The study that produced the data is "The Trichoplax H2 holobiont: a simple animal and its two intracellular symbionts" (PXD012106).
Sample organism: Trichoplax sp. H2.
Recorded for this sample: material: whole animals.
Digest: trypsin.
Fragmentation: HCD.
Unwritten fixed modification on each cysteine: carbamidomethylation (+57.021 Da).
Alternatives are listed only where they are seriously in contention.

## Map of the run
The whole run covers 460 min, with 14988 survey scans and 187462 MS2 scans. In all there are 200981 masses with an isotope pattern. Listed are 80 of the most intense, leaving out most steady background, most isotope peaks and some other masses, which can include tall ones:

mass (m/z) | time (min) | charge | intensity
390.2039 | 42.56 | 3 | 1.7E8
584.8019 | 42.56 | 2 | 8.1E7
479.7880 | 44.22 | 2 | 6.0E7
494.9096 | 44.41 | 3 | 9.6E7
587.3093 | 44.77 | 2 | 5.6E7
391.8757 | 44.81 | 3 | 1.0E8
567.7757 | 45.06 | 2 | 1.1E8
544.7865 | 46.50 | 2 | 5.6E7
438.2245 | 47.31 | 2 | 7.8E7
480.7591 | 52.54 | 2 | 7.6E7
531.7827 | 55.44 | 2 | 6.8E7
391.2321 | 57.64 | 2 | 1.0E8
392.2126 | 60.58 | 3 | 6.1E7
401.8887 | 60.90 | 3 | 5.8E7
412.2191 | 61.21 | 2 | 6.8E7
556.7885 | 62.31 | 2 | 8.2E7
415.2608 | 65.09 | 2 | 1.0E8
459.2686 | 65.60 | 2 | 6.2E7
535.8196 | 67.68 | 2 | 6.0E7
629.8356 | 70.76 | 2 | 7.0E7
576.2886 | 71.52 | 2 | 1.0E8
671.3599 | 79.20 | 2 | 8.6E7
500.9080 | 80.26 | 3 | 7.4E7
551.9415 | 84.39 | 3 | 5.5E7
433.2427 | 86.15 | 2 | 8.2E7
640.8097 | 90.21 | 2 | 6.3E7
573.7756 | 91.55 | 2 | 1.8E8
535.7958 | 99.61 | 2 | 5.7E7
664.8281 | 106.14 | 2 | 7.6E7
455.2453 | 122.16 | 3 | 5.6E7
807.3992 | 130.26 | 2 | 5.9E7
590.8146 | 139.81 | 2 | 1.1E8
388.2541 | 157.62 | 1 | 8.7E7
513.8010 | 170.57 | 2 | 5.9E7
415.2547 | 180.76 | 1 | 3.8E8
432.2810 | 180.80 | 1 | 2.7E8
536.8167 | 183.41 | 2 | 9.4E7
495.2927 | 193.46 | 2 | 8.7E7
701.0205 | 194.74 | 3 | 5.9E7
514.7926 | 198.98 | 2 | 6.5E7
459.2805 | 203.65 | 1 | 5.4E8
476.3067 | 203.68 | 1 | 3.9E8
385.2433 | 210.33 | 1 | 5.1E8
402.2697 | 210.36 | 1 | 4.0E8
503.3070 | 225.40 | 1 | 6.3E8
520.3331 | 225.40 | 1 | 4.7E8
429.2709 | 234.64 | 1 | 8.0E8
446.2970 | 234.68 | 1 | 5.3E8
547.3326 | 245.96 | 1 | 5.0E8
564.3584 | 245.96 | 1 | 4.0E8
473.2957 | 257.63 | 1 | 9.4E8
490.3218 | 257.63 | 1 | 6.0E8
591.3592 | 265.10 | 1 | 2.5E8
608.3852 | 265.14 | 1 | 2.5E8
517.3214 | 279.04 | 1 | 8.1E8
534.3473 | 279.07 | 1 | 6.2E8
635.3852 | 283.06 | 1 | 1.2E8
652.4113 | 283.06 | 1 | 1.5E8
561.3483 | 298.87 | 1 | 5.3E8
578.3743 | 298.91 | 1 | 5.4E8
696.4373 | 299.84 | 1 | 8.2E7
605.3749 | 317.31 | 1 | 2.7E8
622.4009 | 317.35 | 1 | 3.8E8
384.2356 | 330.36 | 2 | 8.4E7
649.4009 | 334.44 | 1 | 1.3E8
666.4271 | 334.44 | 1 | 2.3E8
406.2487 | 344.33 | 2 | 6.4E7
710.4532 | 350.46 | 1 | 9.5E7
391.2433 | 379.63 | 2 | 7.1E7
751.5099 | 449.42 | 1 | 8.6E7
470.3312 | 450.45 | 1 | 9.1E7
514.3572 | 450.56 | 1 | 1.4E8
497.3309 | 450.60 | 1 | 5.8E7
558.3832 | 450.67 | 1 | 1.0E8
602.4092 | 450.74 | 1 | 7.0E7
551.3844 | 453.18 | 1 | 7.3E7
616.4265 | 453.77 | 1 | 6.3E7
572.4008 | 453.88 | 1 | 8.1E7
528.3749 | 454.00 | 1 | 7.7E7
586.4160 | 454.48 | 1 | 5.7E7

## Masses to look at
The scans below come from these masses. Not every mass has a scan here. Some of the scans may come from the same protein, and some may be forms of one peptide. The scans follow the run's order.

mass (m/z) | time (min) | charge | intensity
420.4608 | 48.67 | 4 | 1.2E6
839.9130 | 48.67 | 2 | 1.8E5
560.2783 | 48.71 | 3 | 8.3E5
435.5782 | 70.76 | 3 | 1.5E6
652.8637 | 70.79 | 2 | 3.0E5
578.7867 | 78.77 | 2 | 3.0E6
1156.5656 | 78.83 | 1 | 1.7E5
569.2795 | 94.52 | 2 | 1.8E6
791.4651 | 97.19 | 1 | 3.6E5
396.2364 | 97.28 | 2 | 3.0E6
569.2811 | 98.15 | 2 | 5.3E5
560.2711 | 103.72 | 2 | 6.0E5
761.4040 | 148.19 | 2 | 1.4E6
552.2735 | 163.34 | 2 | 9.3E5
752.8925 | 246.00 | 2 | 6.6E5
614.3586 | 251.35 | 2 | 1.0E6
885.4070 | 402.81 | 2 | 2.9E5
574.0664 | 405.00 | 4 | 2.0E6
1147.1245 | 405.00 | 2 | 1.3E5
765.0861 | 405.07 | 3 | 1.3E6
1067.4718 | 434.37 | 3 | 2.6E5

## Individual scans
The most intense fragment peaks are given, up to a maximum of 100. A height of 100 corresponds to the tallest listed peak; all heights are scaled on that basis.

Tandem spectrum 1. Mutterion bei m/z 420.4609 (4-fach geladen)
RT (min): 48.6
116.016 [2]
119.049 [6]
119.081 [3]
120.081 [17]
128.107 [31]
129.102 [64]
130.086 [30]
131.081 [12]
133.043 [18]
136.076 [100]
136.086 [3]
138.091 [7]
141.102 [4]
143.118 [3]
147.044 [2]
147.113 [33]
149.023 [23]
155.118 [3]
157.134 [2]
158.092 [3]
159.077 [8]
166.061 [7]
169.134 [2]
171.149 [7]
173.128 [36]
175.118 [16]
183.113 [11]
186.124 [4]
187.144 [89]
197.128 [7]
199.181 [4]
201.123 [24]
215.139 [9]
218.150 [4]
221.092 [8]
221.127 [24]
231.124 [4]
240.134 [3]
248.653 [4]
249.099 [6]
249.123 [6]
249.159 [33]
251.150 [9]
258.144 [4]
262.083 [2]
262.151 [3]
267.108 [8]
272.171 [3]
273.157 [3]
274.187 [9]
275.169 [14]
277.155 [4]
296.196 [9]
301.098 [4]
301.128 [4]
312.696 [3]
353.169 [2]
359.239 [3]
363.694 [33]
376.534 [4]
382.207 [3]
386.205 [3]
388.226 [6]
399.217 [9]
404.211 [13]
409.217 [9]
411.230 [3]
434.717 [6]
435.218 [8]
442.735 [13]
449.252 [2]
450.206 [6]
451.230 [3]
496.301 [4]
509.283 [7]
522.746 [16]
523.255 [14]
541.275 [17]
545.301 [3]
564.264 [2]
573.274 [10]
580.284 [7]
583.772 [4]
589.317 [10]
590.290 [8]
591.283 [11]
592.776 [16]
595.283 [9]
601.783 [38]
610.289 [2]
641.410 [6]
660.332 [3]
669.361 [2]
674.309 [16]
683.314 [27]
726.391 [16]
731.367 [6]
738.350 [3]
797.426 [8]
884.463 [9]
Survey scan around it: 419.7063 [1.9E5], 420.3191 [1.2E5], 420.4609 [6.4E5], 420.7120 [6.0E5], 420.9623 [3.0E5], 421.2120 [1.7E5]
Plausible peptides:
- VTLYGTCSAGKHEGAK | 99%
Protein: Enoyl reductase (ER) domain-containing protein (TRIADDRAFT_63385, B3S6Q1, Trichoplax adhaerens)
Peak identities: Imm-Y at 136.08; internal TL-CO at 187.14; y(1)-H2O at 129.10; y(12)++ at 601.78; a(2) at 173.13; y(1) at 147.11; internal LY-CO at 249.16; y(7)++ at 363.69; y(1)-NH3 at 130.09; y(13)++ at 683.31; b(2) at 201.12; Imm-C(cam) at 133.04; y(5) at 541.28; y(12)-H2O++ at 592.78; y(7) at 726.39; y(10)++ at 522.75; y(13)-H2O++ at 674.31; y(3) at 275.17; y(5)-H2O at 523.26; y(9)++ at 442.74; y(4) at 404.21; internal GT-CO at 131.08; b(2)-H2O at 183.11; y(11)++ at 573.27; internal TL at 215.14; y(8)++ at 399.22; b(3)-H2O at 296.20; y(9) at 884.46; internal GT at 159.08; internal YG at 221.09; y(8) at 797.43; internal HE at 267.11; internal TL-H2O at 197.13; y(3)++ at 138.09; internal HE-H2O at 249.10; y(2) at 218.15; y(3)-NH3 at 258.14; internal LY at 277.16; internal GK at 186.12; y(4)-H2O at 386.21; y(6) at 669.36; internal TC at 262.08; y(11)-H2O++ at 564.26

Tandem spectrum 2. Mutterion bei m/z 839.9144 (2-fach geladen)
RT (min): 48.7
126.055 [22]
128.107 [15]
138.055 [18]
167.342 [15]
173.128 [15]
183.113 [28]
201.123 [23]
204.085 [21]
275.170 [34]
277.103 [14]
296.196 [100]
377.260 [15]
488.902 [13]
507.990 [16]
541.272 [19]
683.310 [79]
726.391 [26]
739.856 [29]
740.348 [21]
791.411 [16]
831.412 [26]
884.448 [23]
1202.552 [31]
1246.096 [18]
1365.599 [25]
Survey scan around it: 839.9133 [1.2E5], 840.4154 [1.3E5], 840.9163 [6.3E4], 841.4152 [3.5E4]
Same neutral mass as scan 1, in a different charge state and at about the same time. Recurring here: that scan's b(2), y(3), y(5), y(7), y(9) and y(13)++.
Plausible peptides:
- VTLYGTCSAGKHEGAK | 90%
Protein: Enoyl reductase (ER) domain-containing protein (TRIADDRAFT_63385, B3S6Q1, Trichoplax adhaerens)
Peak identities: b(3)-H2O at 296.20; y(13)++ at 683.31; y(3) at 275.17; y(12) at 1202.55; y(14)++ at 739.86; b(2)-H2O at 183.11; parent-NH3++ at 831.41; y(7) at 726.39; y(13) at 1365.60; b(2) at 201.12; y(9) at 884.45; y(5) at 541.27; a(2) at 173.13

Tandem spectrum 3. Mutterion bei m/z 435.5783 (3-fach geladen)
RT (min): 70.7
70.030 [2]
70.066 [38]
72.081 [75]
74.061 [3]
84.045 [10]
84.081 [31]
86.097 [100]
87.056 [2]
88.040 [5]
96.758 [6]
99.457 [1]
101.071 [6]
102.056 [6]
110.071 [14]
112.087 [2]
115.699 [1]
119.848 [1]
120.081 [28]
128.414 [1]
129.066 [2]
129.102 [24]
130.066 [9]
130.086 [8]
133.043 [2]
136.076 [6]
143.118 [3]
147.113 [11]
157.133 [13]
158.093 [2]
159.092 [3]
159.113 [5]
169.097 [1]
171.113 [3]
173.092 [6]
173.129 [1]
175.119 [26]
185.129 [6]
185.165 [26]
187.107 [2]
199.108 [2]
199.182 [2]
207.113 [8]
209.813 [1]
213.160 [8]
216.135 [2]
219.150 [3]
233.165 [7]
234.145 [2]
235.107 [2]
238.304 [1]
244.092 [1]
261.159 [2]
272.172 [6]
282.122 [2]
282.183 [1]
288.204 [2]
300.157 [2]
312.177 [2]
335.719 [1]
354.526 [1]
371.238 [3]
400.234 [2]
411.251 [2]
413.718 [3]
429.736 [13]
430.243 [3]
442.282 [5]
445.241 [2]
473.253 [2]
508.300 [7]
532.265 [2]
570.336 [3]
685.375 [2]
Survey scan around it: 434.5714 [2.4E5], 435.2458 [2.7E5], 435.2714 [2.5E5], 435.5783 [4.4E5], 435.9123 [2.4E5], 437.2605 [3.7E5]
Plausible peptides:
- VLFSPTKSPNSK | 99%
Protein: Enoyl reductase (ER) domain-containing protein (TRIADDRAFT_63385, B3S6Q1, Trichoplax adhaerens)
Peak identities: Imm-L/I at 86.10; Imm-V at 72.08; Imm-P at 70.07; Imm-K-NH3 at 84.08; Imm-F at 120.08; a(2) at 185.17; y(1)-H2O at 129.10; y(8)++ at 429.74; y(1) at 147.11; y(1)-NH3 at 130.09; b(2) at 213.16; internal FS-CO at 207.11; internal LF-CO at 233.17; y(1)++ at 74.06; internal PT-CO at 171.11; y(2) at 234.15; internal LF at 261.16; y(9)++ at 473.25; internal FS at 235.11; internal PT at 199.11; y(5) at 532.27; Imm-N at 87.06; y(2)-H2O at 216.14; y(4) at 445.24

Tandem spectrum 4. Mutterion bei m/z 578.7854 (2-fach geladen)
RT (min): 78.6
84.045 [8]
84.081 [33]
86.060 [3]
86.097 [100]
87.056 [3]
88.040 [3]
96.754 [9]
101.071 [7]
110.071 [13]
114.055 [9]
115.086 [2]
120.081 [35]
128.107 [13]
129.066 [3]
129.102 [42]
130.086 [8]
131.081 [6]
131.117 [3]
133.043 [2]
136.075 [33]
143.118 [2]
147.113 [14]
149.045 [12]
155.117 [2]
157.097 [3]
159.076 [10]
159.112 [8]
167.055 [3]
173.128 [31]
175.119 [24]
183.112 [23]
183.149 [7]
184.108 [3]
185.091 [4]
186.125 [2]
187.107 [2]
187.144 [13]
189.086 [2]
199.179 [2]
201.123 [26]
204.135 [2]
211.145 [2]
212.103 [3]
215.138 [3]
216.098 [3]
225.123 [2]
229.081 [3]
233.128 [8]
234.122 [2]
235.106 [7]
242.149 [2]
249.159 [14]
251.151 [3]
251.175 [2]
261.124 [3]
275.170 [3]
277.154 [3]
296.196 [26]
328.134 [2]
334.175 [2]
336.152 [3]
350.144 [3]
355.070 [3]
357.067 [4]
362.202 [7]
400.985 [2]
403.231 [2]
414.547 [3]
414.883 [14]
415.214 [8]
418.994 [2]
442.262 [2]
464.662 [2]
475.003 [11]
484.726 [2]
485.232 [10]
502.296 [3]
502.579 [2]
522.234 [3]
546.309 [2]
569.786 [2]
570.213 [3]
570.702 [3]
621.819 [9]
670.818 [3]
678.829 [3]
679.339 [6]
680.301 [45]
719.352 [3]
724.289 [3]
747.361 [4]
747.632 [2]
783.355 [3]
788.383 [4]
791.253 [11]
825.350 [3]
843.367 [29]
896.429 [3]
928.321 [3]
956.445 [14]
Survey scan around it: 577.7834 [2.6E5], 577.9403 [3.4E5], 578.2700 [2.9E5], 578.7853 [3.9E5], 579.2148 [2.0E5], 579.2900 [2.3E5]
Relative to scan 2, this peptide measures about 522.26 Da lighter. Shared peaks include scan 2's b(2). Shifted by that mass: that scan's y(7) to 204.14 (y(2) here), y(12) to 680.30 (y(7) here).
Plausible peptides:
- VTLYGTCSAGK | 99%
Protein: Enoyl reductase (ER) domain-containing protein (TRIADDRAFT_63385, B3S6Q1, Trichoplax adhaerens)
Peak identities: Imm-L/I at 86.10; y(7) at 680.30; y(1)-H2O at 129.10; Imm-K-NH3 at 84.08; Imm-Y at 136.08; a(2) at 173.13; y(8) at 843.37; b(2) at 201.12; b(3)-H2O at 296.20; b(2)-H2O at 183.11; y(9) at 956.45; internal LY-CO at 249.16; y(1) at 147.11; internal TL-CO at 187.14; internal GT at 159.08; y(1)-NH3 at 130.09; y(4) at 362.20; internal AG-CO at 101.07; internal GT-CO at 131.08; internal TL at 215.14; y(8)-H2O at 825.35; internal LY at 277.15; internal SAG at 216.10; y(3) at 275.17; y(5) at 522.23; internal AG at 129.07; parent-H2O++ at 569.79; Imm-C(cam) at 133.04; y(2)-H2O at 186.13; y(2) at 204.14; y(2)-NH3 at 187.11; internal LYG at 334.18

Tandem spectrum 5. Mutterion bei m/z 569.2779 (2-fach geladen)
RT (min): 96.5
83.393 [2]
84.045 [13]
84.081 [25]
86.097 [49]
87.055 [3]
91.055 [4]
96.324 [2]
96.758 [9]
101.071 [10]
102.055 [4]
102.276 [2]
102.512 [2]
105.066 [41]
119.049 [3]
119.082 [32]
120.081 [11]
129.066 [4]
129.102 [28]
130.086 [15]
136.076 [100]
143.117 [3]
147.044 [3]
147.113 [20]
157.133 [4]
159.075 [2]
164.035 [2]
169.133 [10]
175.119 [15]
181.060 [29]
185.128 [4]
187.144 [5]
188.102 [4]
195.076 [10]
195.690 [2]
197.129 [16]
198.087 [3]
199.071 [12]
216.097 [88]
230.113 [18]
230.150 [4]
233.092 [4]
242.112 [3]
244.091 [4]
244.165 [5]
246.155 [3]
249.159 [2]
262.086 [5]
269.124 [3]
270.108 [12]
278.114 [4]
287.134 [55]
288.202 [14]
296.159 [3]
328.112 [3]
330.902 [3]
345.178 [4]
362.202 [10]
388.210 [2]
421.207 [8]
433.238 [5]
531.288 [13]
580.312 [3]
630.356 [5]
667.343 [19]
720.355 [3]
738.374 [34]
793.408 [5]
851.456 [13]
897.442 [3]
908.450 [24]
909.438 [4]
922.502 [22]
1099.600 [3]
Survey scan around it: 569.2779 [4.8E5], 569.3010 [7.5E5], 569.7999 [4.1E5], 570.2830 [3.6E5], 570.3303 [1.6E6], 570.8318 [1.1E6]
Plausible peptides:
- TQDYVNEIR | 99%
Protein: Enoyl reductase (ER) domain-containing protein (TRIADDRAFT_63385, B3S6Q1, Trichoplax adhaerens)
Peak identities: Imm-Y at 136.08; Imm-L/I at 86.10; y(7) at 908.45; b(2) at 230.11; y(1) at 175.12; y(2) at 288.20; y(4) at 531.29; Imm-E-H2O at 84.05; Imm-Q at 101.07; y(6) at 793.41; y(5) at 630.36; Imm-E at 102.06; b(3)-NH3 at 328.11; Imm-N at 87.06; y(6)-H2O++ at 388.21
Probably mixed in: SQALASFANTK [z=2] - y(1) at 147.11; b(2) at 216.10; b(3) at 287.13; y(3) at 362.20; y(4) at 433.24; y(6) at 667.34; y(7) at 738.37; y(8) at 851.46; y(9) at 922.50

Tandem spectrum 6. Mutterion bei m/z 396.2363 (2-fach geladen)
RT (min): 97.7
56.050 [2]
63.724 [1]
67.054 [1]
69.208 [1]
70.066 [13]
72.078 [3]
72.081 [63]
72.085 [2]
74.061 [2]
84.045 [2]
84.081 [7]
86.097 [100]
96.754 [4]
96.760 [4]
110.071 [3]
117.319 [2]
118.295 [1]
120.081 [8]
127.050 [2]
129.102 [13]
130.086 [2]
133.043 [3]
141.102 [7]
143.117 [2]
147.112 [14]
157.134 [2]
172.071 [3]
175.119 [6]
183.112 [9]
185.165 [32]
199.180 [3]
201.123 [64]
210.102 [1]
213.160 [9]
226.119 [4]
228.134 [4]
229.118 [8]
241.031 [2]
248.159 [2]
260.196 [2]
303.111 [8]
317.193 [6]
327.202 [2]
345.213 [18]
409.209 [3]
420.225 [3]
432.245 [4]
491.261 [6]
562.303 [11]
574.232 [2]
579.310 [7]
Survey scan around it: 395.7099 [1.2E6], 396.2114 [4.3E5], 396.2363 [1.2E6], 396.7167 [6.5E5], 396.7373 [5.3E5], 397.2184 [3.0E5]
Plausible peptides:
- VLFSPTK | 98%
Protein: Enoyl reductase (ER) domain-containing protein (TRIADDRAFT_63385, B3S6Q1, Trichoplax adhaerens)
Peak identities: Imm-L/I at 86.10; Imm-V at 72.08; a(2) at 185.17; y(3) at 345.21; y(1) at 147.11; Imm-P at 70.07; y(1)-H2O at 129.10; b(2) at 213.16; Imm-F at 120.08; Imm-K-NH3 at 84.08; y(5) at 579.31; y(4) at 432.25; y(2) at 248.16; Imm-T at 74.06; y(3)-H2O at 327.20; y(1)-NH3 at 130.09

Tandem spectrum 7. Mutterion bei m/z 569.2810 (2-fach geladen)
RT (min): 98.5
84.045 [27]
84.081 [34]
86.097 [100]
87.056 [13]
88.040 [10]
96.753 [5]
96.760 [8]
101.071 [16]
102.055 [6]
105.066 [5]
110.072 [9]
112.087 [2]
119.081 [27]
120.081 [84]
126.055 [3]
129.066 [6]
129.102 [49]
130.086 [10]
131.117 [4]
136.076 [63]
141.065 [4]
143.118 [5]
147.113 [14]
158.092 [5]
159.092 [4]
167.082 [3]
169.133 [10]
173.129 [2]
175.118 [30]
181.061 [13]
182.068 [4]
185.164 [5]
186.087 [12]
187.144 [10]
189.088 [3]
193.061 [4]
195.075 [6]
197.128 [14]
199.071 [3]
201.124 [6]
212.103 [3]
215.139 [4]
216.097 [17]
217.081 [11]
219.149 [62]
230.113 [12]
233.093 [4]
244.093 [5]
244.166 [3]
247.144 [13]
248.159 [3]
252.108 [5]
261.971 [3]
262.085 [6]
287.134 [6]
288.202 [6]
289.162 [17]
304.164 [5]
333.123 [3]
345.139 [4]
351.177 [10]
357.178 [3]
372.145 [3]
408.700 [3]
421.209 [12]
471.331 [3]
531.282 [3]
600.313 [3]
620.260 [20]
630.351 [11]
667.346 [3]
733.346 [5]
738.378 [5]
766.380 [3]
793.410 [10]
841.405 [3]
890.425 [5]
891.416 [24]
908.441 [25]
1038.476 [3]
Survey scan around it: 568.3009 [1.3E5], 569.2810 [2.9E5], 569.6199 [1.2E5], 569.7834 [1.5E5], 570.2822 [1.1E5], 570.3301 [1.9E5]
The same precursor as scan 5, but 2 min later. Shared peaks include scan 5's b(2), y(1), y(2), y(4), y(5), y(6) and y(7).
Plausible peptides:
- TQDYVNEIR | 99%
Protein: Enoyl reductase (ER) domain-containing protein (TRIADDRAFT_63385, B3S6Q1, Trichoplax adhaerens)
Peak identities: Imm-L/I at 86.10; Imm-Y at 136.08; y(1) at 175.12; Imm-E-H2O at 84.05; y(7) at 908.44; y(7)-NH3 at 891.42; Imm-Q at 101.07; Imm-N at 87.06; b(2) at 230.11; y(5) at 630.35; Imm-D at 88.04; y(6) at 793.41; y(2) at 288.20; Imm-E at 102.06; y(1)-NH3 at 158.09; y(7)-H2O at 890.43; b(3) at 345.14; internal NEI at 357.18; b(2)-H2O at 212.10; y(4) at 531.28; Imm-R-NH3 at 112.09

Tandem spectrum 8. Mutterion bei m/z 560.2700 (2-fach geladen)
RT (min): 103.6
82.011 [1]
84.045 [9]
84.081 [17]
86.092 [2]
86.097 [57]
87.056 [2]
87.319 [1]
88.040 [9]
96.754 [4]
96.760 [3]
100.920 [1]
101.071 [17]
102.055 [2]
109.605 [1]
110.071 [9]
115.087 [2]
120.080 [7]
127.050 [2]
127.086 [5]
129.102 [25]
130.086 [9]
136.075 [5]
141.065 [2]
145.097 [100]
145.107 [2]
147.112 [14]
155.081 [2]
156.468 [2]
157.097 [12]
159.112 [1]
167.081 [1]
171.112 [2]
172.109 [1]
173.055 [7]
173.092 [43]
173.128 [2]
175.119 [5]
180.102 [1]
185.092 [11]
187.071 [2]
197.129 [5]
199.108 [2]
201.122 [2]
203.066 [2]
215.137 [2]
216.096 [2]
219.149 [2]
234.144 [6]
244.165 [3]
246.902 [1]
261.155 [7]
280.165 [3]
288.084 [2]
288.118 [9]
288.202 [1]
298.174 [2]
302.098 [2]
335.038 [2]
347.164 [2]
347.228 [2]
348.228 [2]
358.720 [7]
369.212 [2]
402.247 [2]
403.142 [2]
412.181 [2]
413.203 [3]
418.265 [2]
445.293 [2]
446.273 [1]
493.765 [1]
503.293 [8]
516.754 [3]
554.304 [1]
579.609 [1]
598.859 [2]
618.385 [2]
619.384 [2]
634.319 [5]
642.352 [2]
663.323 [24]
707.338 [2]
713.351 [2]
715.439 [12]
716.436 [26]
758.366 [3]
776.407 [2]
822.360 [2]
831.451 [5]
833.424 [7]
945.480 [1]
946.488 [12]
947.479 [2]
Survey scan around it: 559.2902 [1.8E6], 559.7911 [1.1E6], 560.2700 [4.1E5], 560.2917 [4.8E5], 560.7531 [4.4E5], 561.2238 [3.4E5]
Plausible peptides:
- SPLDLM[Oxidation]ADNK | 99%
Protein: Enoyl reductase (ER) domain-containing protein (TRIADDRAFT_63385, B3S6Q1, Trichoplax adhaerens)
Peak identities: Imm-L/I at 86.10; y(1)-H2O at 129.10; Imm-K-NH3 at 84.08; y(1) at 147.11; a(2) at 157.10; b(2) at 185.09; Imm-D at 88.04; y(1)-NH3 at 130.09; y(2) at 261.16; b(4) at 413.20; y(7)-CH4SO at 758.37; y(9)++ at 516.75; b(3)-H2O at 280.17; b(3) at 298.17; y(7) at 822.36; y(6) at 707.34; Imm-N at 87.06; b(2)-H2O at 167.08
Probably mixed in: TADDPSLALSK [z=2] - b(2) at 173.09; y(2) at 234.14; b(3) at 288.12; y(3) at 347.23; b(4) at 403.14; y(4) at 418.27; y(9) at 945.48

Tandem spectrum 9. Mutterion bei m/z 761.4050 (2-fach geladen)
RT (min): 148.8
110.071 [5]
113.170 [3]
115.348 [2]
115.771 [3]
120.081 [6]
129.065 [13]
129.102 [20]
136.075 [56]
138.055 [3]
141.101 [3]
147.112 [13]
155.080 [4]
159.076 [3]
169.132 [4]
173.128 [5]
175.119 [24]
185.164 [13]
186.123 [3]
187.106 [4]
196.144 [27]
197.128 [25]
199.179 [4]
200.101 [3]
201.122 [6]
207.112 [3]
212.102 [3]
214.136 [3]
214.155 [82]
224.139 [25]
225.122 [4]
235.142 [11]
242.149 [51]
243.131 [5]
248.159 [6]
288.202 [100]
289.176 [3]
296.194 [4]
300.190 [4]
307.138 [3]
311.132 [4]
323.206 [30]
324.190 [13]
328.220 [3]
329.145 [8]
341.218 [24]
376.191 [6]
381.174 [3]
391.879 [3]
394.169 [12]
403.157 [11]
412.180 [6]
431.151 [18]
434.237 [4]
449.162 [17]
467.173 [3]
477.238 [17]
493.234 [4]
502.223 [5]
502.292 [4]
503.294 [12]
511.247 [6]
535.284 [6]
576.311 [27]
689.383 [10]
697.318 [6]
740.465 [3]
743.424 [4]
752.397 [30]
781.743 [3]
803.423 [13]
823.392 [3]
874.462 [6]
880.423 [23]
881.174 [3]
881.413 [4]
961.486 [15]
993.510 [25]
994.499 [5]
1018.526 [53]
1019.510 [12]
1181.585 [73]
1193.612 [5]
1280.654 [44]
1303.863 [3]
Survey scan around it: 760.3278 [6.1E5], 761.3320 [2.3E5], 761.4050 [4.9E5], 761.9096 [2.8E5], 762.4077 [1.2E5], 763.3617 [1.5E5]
Plausible peptides:
- QIVYGSANIVTGGSR | 99%
Protein: Enoyl reductase (ER) domain-containing protein (TRIADDRAFT_63385, B3S6Q1, Trichoplax adhaerens)
Peak identities: a(2) at 214.16; y(12) at 1181.59; Imm-Y at 136.08; y(11) at 1018.53; b(2) at 242.15; y(13) at 1280.65; b(3)-H2O at 323.21; parent-H2O++ at 752.40; y(6) at 576.31; b(2)-H2O at 224.14; y(1) at 175.12; b(3) at 341.22; y(5) at 477.24; b(3)-NH3 at 324.19; y(8) at 803.42; y(7) at 689.38; internal VT at 201.12; y(4) at 376.19; y(9) at 874.46; internal VT-CO at 173.13; b(2)-NH3 at 225.12; internal SA at 159.08

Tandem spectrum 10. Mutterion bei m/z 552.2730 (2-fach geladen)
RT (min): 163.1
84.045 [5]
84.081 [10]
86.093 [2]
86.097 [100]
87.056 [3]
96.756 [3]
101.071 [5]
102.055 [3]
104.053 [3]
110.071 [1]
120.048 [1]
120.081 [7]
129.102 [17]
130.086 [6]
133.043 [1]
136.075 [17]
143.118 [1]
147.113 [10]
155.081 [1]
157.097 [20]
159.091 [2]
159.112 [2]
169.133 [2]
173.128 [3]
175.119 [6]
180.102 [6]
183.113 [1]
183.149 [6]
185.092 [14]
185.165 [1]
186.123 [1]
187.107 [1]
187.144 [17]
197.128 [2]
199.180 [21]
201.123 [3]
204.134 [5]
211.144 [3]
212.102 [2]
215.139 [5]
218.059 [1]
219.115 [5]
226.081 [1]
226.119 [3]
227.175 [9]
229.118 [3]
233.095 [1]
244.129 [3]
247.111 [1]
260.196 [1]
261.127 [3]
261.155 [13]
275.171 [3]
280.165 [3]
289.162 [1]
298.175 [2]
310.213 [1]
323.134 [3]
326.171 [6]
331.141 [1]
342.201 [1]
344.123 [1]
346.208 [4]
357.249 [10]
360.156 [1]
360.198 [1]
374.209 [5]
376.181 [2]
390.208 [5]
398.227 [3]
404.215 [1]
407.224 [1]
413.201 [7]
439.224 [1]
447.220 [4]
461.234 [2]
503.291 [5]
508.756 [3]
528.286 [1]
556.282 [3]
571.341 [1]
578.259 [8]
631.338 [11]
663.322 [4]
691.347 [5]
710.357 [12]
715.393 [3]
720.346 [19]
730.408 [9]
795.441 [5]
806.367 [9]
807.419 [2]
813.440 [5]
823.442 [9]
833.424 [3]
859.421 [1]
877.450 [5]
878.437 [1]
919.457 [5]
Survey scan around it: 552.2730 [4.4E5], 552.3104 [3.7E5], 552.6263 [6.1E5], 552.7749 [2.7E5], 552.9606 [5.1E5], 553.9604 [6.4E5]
Compared with scan 8, the neutral mass is about 15.99 Da lighter. Recurring here: that scan's b(2), b(3), b(4), y(1) and y(2). Shifted by that mass, divided by the ion's charge: that scan's y(6) to 691.35, y(7) to 806.37, y(9)++ to 508.76.
Plausible peptides:
- SPLDLMADNK | 99%
Protein: Enoyl reductase (ER) domain-containing protein (TRIADDRAFT_63385, B3S6Q1, Trichoplax adhaerens)
Peak identities: Imm-L/I at 86.10; a(2) at 157.10; y(1)-H2O at 129.10; b(2) at 185.09; y(2) at 261.16; b(7)-H2O at 710.36; Imm-K-NH3 at 84.08; y(1) at 147.11; y(7) at 806.37; y(5) at 578.26; b(4) at 413.20; internal PL-CO at 183.15; y(1)-NH3 at 130.09; internal PLD at 326.17; y(6) at 691.35; y(8) at 919.46; y(4) at 447.22; y(9)++ at 508.76; internal LD-CO at 201.12; Imm-M at 104.05; internal LD at 229.12; b(3)-H2O at 280.17; internal PL at 211.14; y(2)-NH3 at 244.13; Imm-N at 87.06; y(3) at 376.18; b(3) at 298.18; internal DLM at 360.16; internal LDL at 342.20

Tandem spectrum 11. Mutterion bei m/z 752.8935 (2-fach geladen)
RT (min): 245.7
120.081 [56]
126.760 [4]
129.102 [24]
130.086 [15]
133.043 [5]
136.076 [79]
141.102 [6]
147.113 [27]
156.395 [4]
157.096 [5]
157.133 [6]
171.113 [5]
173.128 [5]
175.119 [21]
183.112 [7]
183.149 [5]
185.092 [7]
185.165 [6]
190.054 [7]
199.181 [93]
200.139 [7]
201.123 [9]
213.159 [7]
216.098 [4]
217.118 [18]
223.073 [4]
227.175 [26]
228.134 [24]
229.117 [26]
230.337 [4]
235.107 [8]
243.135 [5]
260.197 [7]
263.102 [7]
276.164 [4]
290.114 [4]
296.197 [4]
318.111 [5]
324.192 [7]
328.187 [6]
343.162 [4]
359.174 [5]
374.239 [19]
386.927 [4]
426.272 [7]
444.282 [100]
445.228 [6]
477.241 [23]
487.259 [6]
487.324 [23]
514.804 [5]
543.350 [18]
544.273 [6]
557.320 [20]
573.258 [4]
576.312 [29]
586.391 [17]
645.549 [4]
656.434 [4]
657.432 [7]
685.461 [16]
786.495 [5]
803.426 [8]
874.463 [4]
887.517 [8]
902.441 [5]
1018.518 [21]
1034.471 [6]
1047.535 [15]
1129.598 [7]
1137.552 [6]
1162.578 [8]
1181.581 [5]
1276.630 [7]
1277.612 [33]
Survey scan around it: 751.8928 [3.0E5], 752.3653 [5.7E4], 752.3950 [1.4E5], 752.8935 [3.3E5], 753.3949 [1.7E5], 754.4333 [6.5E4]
Compared with scan 9, the neutral mass is about 17.02 Da lighter. Shared peaks include scan 9's y(1), y(5), y(6), y(8), y(9), y(11) and y(12). Moved by the same mass: that scan's b(3) to 324.19.
Plausible peptides:
- [Gln->pyro-Glu]-QIVYGSANIVTGGSR | 99%
Protein: Enoyl reductase (ER) domain-containing protein (TRIADDRAFT_63385, B3S6Q1, Trichoplax adhaerens)
Peak identities: Imm-Y at 136.08; y(6) at 576.31; y(5) at 477.24; y(1) at 175.12; y(11) at 1018.52; y(8) at 803.43; b(3) at 324.19; b(11) at 1129.60; b(5) at 544.27; b(4) at 487.26; y(4)-NH3 at 359.17; y(12) at 1181.58; y(9) at 874.46; a(3) at 296.20; internal GSA at 216.10

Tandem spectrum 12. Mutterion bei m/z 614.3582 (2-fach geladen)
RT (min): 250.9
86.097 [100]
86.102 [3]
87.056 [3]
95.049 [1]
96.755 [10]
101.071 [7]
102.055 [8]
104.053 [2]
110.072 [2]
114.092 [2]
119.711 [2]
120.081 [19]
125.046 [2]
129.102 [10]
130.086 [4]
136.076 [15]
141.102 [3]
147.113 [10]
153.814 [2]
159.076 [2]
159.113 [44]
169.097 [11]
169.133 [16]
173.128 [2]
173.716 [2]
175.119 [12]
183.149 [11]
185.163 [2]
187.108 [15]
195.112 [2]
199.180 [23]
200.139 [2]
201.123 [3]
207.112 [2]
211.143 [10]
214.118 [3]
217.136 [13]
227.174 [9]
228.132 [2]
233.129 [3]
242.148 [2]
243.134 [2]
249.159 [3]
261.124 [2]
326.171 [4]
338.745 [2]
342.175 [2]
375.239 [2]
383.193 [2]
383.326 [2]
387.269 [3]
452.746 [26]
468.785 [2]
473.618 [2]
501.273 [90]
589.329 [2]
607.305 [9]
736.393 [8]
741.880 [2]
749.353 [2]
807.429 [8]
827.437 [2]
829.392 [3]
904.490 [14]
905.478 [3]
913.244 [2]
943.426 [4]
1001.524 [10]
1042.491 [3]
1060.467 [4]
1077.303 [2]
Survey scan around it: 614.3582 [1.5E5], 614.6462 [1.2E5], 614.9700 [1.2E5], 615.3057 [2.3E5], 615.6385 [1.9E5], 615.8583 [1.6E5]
Plausible peptides:
- ILPPAFSDIVR | 99%
Protein: Enoyl reductase (ER) domain-containing protein (TRIADDRAFT_63385, B3S6Q1, Trichoplax adhaerens)
Peak identities: Imm-L/I at 86.10; y(9)++ at 501.27; y(8)++ at 452.75; a(2) at 199.18; Imm-F at 120.08; y(8) at 904.49; y(1) at 175.12; internal LP-CO at 183.15; internal PA at 169.10; internal LP at 211.14; y(9) at 1001.52; b(2) at 227.17; y(6) at 736.39; y(7) at 807.43; internal PA-CO at 141.10; y(3) at 387.27; y(5) at 589.33; internal PP at 195.11

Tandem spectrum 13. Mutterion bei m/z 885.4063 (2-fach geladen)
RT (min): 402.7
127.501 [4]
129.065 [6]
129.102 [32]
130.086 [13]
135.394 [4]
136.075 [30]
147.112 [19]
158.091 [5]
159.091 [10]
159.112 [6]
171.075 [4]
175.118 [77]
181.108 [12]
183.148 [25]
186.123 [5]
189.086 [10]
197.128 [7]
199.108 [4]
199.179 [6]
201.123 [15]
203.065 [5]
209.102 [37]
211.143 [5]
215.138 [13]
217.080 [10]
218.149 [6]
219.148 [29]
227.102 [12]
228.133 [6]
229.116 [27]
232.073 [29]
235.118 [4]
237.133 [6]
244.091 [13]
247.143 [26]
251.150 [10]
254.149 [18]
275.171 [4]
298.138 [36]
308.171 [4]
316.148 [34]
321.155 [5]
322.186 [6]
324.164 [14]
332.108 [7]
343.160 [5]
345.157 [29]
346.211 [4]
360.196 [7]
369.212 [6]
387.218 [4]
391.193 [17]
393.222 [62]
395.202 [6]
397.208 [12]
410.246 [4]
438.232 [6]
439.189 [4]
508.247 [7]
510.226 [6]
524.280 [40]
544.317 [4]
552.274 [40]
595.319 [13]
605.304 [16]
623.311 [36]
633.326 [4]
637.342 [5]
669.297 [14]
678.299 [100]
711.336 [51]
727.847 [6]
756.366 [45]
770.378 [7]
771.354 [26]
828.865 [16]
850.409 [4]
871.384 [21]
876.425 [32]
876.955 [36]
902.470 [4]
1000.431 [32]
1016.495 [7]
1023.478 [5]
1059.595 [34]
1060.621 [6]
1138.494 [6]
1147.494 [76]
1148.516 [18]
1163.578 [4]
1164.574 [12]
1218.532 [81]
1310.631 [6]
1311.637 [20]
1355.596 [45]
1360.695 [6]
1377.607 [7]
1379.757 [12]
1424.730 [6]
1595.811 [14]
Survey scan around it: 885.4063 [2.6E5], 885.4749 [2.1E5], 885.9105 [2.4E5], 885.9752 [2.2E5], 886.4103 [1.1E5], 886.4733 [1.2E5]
Plausible peptides:
- IDSVHAFEDFTDAFR | 99%
Protein: Enoyl reductase (ER) domain-containing protein (TRIADDRAFT_63385, B3S6Q1, Trichoplax adhaerens)
Peak identities: y(11)++ at 678.30; y(10) at 1218.53; y(1) at 175.12; y(9) at 1147.49; y(3) at 393.22; y(6) at 756.37; y(11) at 1355.60; a(5) at 524.28; b(5) at 552.27; internal HA at 209.10; b(6) at 623.31; b(3)-H2O at 298.14; b(3) at 316.15; y(8) at 1000.43; b(2) at 229.12; y(13)++ at 771.35; y(7) at 871.38; b(6)-H2O at 605.30; y(14)++ at 828.87; a(2) at 201.12; internal SVH at 324.16; y(11)-H2O++ at 669.30; a(6) at 595.32; b(4)-H2O at 397.21; internal HA-CO at 181.11; internal TD-CO at 189.09; internal TD at 217.08; y(4) at 508.25; b(7) at 770.38; internal SVHA at 395.20; internal VH at 237.13; y(2) at 322.19; y(1)-NH3 at 158.09; internal DS at 203.07; internal DSVH at 439.19; internal VHA at 308.17

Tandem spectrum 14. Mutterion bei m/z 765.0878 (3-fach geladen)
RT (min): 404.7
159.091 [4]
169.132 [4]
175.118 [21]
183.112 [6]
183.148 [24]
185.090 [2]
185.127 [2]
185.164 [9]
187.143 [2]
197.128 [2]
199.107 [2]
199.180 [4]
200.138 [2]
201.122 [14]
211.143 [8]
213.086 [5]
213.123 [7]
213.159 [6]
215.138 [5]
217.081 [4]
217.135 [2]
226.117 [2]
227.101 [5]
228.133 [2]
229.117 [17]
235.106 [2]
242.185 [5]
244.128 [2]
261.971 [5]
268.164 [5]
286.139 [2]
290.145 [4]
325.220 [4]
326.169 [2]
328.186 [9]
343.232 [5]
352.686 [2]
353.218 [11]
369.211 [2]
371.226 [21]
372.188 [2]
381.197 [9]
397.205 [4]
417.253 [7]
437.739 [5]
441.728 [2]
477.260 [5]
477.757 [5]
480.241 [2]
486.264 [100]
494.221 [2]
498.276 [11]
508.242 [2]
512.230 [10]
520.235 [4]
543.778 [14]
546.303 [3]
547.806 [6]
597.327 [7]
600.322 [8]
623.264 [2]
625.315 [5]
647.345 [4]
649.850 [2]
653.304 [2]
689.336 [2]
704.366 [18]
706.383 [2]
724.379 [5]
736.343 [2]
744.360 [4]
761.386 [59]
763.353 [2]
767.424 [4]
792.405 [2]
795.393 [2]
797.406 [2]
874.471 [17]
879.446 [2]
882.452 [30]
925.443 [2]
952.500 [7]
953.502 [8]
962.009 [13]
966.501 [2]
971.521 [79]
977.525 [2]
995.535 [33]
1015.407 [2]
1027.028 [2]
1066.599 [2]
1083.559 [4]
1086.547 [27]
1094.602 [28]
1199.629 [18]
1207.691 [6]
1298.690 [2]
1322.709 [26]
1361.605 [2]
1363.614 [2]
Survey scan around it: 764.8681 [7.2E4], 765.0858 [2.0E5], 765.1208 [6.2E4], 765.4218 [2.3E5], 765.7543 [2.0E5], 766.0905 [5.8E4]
Plausible peptides:
- KLEPEGIDLVLDPLGGTENKR | 99%
Protein: Enoyl reductase (ER) domain-containing protein (TRIADDRAFT_63385, B3S6Q1, Trichoplax adhaerens)
Peak identities: y(9)++ at 486.26; y(9) at 971.52; y(7) at 761.39; b(9) at 995.54; b(8) at 882.45; b(10) at 1094.60; y(10) at 1086.55; b(12) at 1322.71; internal PL-CO at 183.15; b(3) at 371.23; y(1) at 175.12; y(11) at 1199.63; y(6) at 704.37; internal ID at 229.12; y(8) at 874.47; y(10)++ at 543.78; internal ID-CO at 201.12; y(18)++ at 962.01; b(9)++ at 498.28; b(3)-H2O at 353.22; internal PEGID at 512.23; y(7)++ at 381.20; internal DLV at 328.19; internal LV-CO at 185.16; y(11)++ at 600.32; y(9)-H2O at 953.50; internal PL at 211.14; b(5) at 597.33; y(3) at 417.25; internal LV at 213.16; b(11) at 1207.69; b(10)++ at 547.81; y(9)-NH3++ at 477.76; b(2) at 242.19; internal PEGIDL at 625.32; y(9)-H2O++ at 477.26; internal PLG at 268.16; y(8)++ at 437.74; internal EP at 227.10; internal DP at 213.09; a(3) at 343.23; y(7)-NH3 at 744.36; internal PEGI at 397.21; y(5) at 647.35; b(7) at 767.42; y(4) at 546.30; internal LDP at 326.17; y(6)++ at 352.69; y(12)++ at 649.85; y(12) at 1298.69; b(9)-H2O at 977.53; y(7)-H2O++ at 372.19; b(8)++ at 441.73; internal DP-CO at 185.09; internal GID at 286.14; internal EP-CO at 199.11; internal LGG at 228.13

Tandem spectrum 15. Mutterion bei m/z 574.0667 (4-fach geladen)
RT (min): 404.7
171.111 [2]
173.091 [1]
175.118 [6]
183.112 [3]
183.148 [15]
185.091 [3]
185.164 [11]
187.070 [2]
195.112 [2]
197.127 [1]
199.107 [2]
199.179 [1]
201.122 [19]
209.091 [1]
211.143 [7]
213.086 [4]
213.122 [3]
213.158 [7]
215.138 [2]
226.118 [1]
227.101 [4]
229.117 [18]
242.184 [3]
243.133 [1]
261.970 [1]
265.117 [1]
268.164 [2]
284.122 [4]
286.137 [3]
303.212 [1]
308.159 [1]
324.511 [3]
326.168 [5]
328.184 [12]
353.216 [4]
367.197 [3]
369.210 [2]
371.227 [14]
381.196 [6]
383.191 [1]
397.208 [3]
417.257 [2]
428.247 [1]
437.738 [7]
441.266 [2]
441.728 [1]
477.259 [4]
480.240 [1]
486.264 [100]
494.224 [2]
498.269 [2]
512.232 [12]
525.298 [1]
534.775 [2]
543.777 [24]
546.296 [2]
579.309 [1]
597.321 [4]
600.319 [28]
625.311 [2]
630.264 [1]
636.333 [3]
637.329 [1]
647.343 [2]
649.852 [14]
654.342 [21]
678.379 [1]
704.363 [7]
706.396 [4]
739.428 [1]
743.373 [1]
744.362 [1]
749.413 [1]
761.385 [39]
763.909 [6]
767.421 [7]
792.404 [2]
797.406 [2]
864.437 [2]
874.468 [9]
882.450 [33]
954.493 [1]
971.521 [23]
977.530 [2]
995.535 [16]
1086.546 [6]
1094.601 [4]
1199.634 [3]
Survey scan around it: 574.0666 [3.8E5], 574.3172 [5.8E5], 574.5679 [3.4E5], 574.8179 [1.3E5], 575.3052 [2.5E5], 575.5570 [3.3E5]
Same neutral mass as scan 14, in a different charge state and at about the same time. The peaks in common include that scan's y(8)++, y(9), y(9)++, y(10), y(10)++, y(11), y(11)++ and y(12)++.
Plausible peptides:
- KLEPEGIDLVLDPLGGTENKR | 99%
Protein: Enoyl reductase (ER) domain-containing protein (TRIADDRAFT_63385, B3S6Q1, Trichoplax adhaerens)
Peak identities: y(9)++ at 486.26; y(7) at 761.39; b(8) at 882.45; y(11)++ at 600.32; y(10)++ at 543.78; y(9) at 971.52; b(6) at 654.34; internal ID-CO at 201.12; internal ID at 229.12; b(9) at 995.54; internal PL-CO at 183.15; y(12)++ at 649.85; b(3) at 371.23; internal PEGID at 512.23; internal DLV at 328.18; internal LV-CO at 185.16; y(8) at 874.47; internal LV at 213.16; y(6) at 704.36; b(7) at 767.42; y(8)++ at 437.74; internal PL at 211.14; y(7)++ at 381.20; y(1) at 175.12; y(10) at 1086.55; y(14)++ at 763.91; internal LDP at 326.17; internal EP at 227.10; b(5) at 597.32; internal PEG at 284.12; y(13)++ at 706.40; y(9)-H2O++ at 477.26; b(10) at 1094.60; internal DP at 213.09; b(3)-H2O at 353.22; internal PEGI at 397.21; b(6)-H2O at 636.33; y(11) at 1199.63; internal DP-CO at 185.09; internal GID at 286.14; y(9)+++ at 324.51; b(2) at 242.18; y(3) at 417.26; y(10)-H2O++ at 534.78; internal EP-CO at 199.11; internal IDLV at 441.27; internal PEGIDL at 625.31; internal GI at 171.11; y(4) at 546.30; y(5) at 647.34; internal LE-CO at 215.14; b(9)-H2O at 977.53; b(9)++ at 498.27; b(8)-H2O at 864.44; internal EG at 187.07; internal PLG at 268.16; b(8)++ at 441.73; a(7) at 739.43; internal EP-H2O at 209.09; y(7)-NH3 at 744.36; y(2) at 303.21; internal LE at 243.13; y(9)-NH3 at 954.49; b(5)-H2O at 579.31; internal DPLG at 383.19; y(7)-H2O at 743.37; b(7)-H2O at 749.41

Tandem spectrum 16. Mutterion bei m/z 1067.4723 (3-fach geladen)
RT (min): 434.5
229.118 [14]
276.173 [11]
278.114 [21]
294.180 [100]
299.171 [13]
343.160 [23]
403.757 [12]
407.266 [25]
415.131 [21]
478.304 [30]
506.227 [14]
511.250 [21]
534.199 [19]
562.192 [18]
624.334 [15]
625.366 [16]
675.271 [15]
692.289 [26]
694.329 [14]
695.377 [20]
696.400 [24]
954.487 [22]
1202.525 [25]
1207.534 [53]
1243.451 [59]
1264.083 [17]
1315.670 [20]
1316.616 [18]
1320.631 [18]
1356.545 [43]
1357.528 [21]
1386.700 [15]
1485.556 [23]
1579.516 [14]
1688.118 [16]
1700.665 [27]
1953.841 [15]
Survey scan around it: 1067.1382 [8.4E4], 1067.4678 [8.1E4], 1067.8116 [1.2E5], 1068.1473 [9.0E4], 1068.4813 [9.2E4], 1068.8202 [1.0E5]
Plausible peptides: no confident match

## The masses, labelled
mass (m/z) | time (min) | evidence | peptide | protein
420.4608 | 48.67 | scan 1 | VTLYGTCSAGKHEGAK | Enoyl reductase (ER) domain-containing protein (B3S6Q1)
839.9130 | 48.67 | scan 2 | VTLYGTCSAGKHEGAK | Enoyl reductase (ER) domain-containing protein (B3S6Q1)
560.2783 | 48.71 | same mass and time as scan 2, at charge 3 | VTLYGTCSAGKHEGAK | Enoyl reductase (ER) domain-containing protein (B3S6Q1)
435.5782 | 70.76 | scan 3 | VLFSPTKSPNSK | Enoyl reductase (ER) domain-containing protein (B3S6Q1)
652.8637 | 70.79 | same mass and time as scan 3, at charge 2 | VLFSPTKSPNSK | Enoyl reductase (ER) domain-containing protein (B3S6Q1)
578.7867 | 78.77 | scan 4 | VTLYGTCSAGK | Enoyl reductase (ER) domain-containing protein (B3S6Q1)
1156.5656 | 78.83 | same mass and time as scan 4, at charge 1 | VTLYGTCSAGK | Enoyl reductase (ER) domain-containing protein (B3S6Q1)
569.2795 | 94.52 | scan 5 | TQDYVNEIR | Enoyl reductase (ER) domain-containing protein (B3S6Q1)
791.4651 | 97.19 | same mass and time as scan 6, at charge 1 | VLFSPTK | Enoyl reductase (ER) domain-containing protein (B3S6Q1)
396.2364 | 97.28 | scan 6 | VLFSPTK | Enoyl reductase (ER) domain-containing protein (B3S6Q1)
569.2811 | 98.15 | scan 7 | TQDYVNEIR | Enoyl reductase (ER) domain-containing protein (B3S6Q1)
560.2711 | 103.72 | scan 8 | SPLDLM[Oxidation]ADNK | Enoyl reductase (ER) domain-containing protein (B3S6Q1)
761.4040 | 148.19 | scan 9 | QIVYGSANIVTGGSR | Enoyl reductase (ER) domain-containing protein (B3S6Q1)
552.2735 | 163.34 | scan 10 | SPLDLMADNK | Enoyl reductase (ER) domain-containing protein (B3S6Q1)
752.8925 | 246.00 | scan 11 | [Gln->pyro-Glu]-QIVYGSANIVTGGSR | Enoyl reductase (ER) domain-containing protein (B3S6Q1)
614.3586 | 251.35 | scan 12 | ILPPAFSDIVR | Enoyl reductase (ER) domain-containing protein (B3S6Q1)
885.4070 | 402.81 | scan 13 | IDSVHAFEDFTDAFR | Enoyl reductase (ER) domain-containing protein (B3S6Q1)
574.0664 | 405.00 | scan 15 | KLEPEGIDLVLDPLGGTENKR | Enoyl reductase (ER) domain-containing protein (B3S6Q1)
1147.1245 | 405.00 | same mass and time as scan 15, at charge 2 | KLEPEGIDLVLDPLGGTENKR | Enoyl reductase (ER) domain-containing protein (B3S6Q1)
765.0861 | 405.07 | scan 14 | KLEPEGIDLVLDPLGGTENKR | Enoyl reductase (ER) domain-containing protein (B3S6Q1)
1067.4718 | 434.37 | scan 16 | unlabelled | -

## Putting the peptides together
- Scans 1, 2, 3, 4, 5, 6, 7, 8, 9, 10, 11, 12, 13, 14 and 15: 10 peptides of Enoyl reductase (ER) domain-containing protein (TRIADDRAFT_63385, B3S6Q1, Trichoplax adhaerens). These scans cover residues 59-74, 86-115, 126-140, 156-165, 183-193, 204-218 and 229-240 of its 240 residues.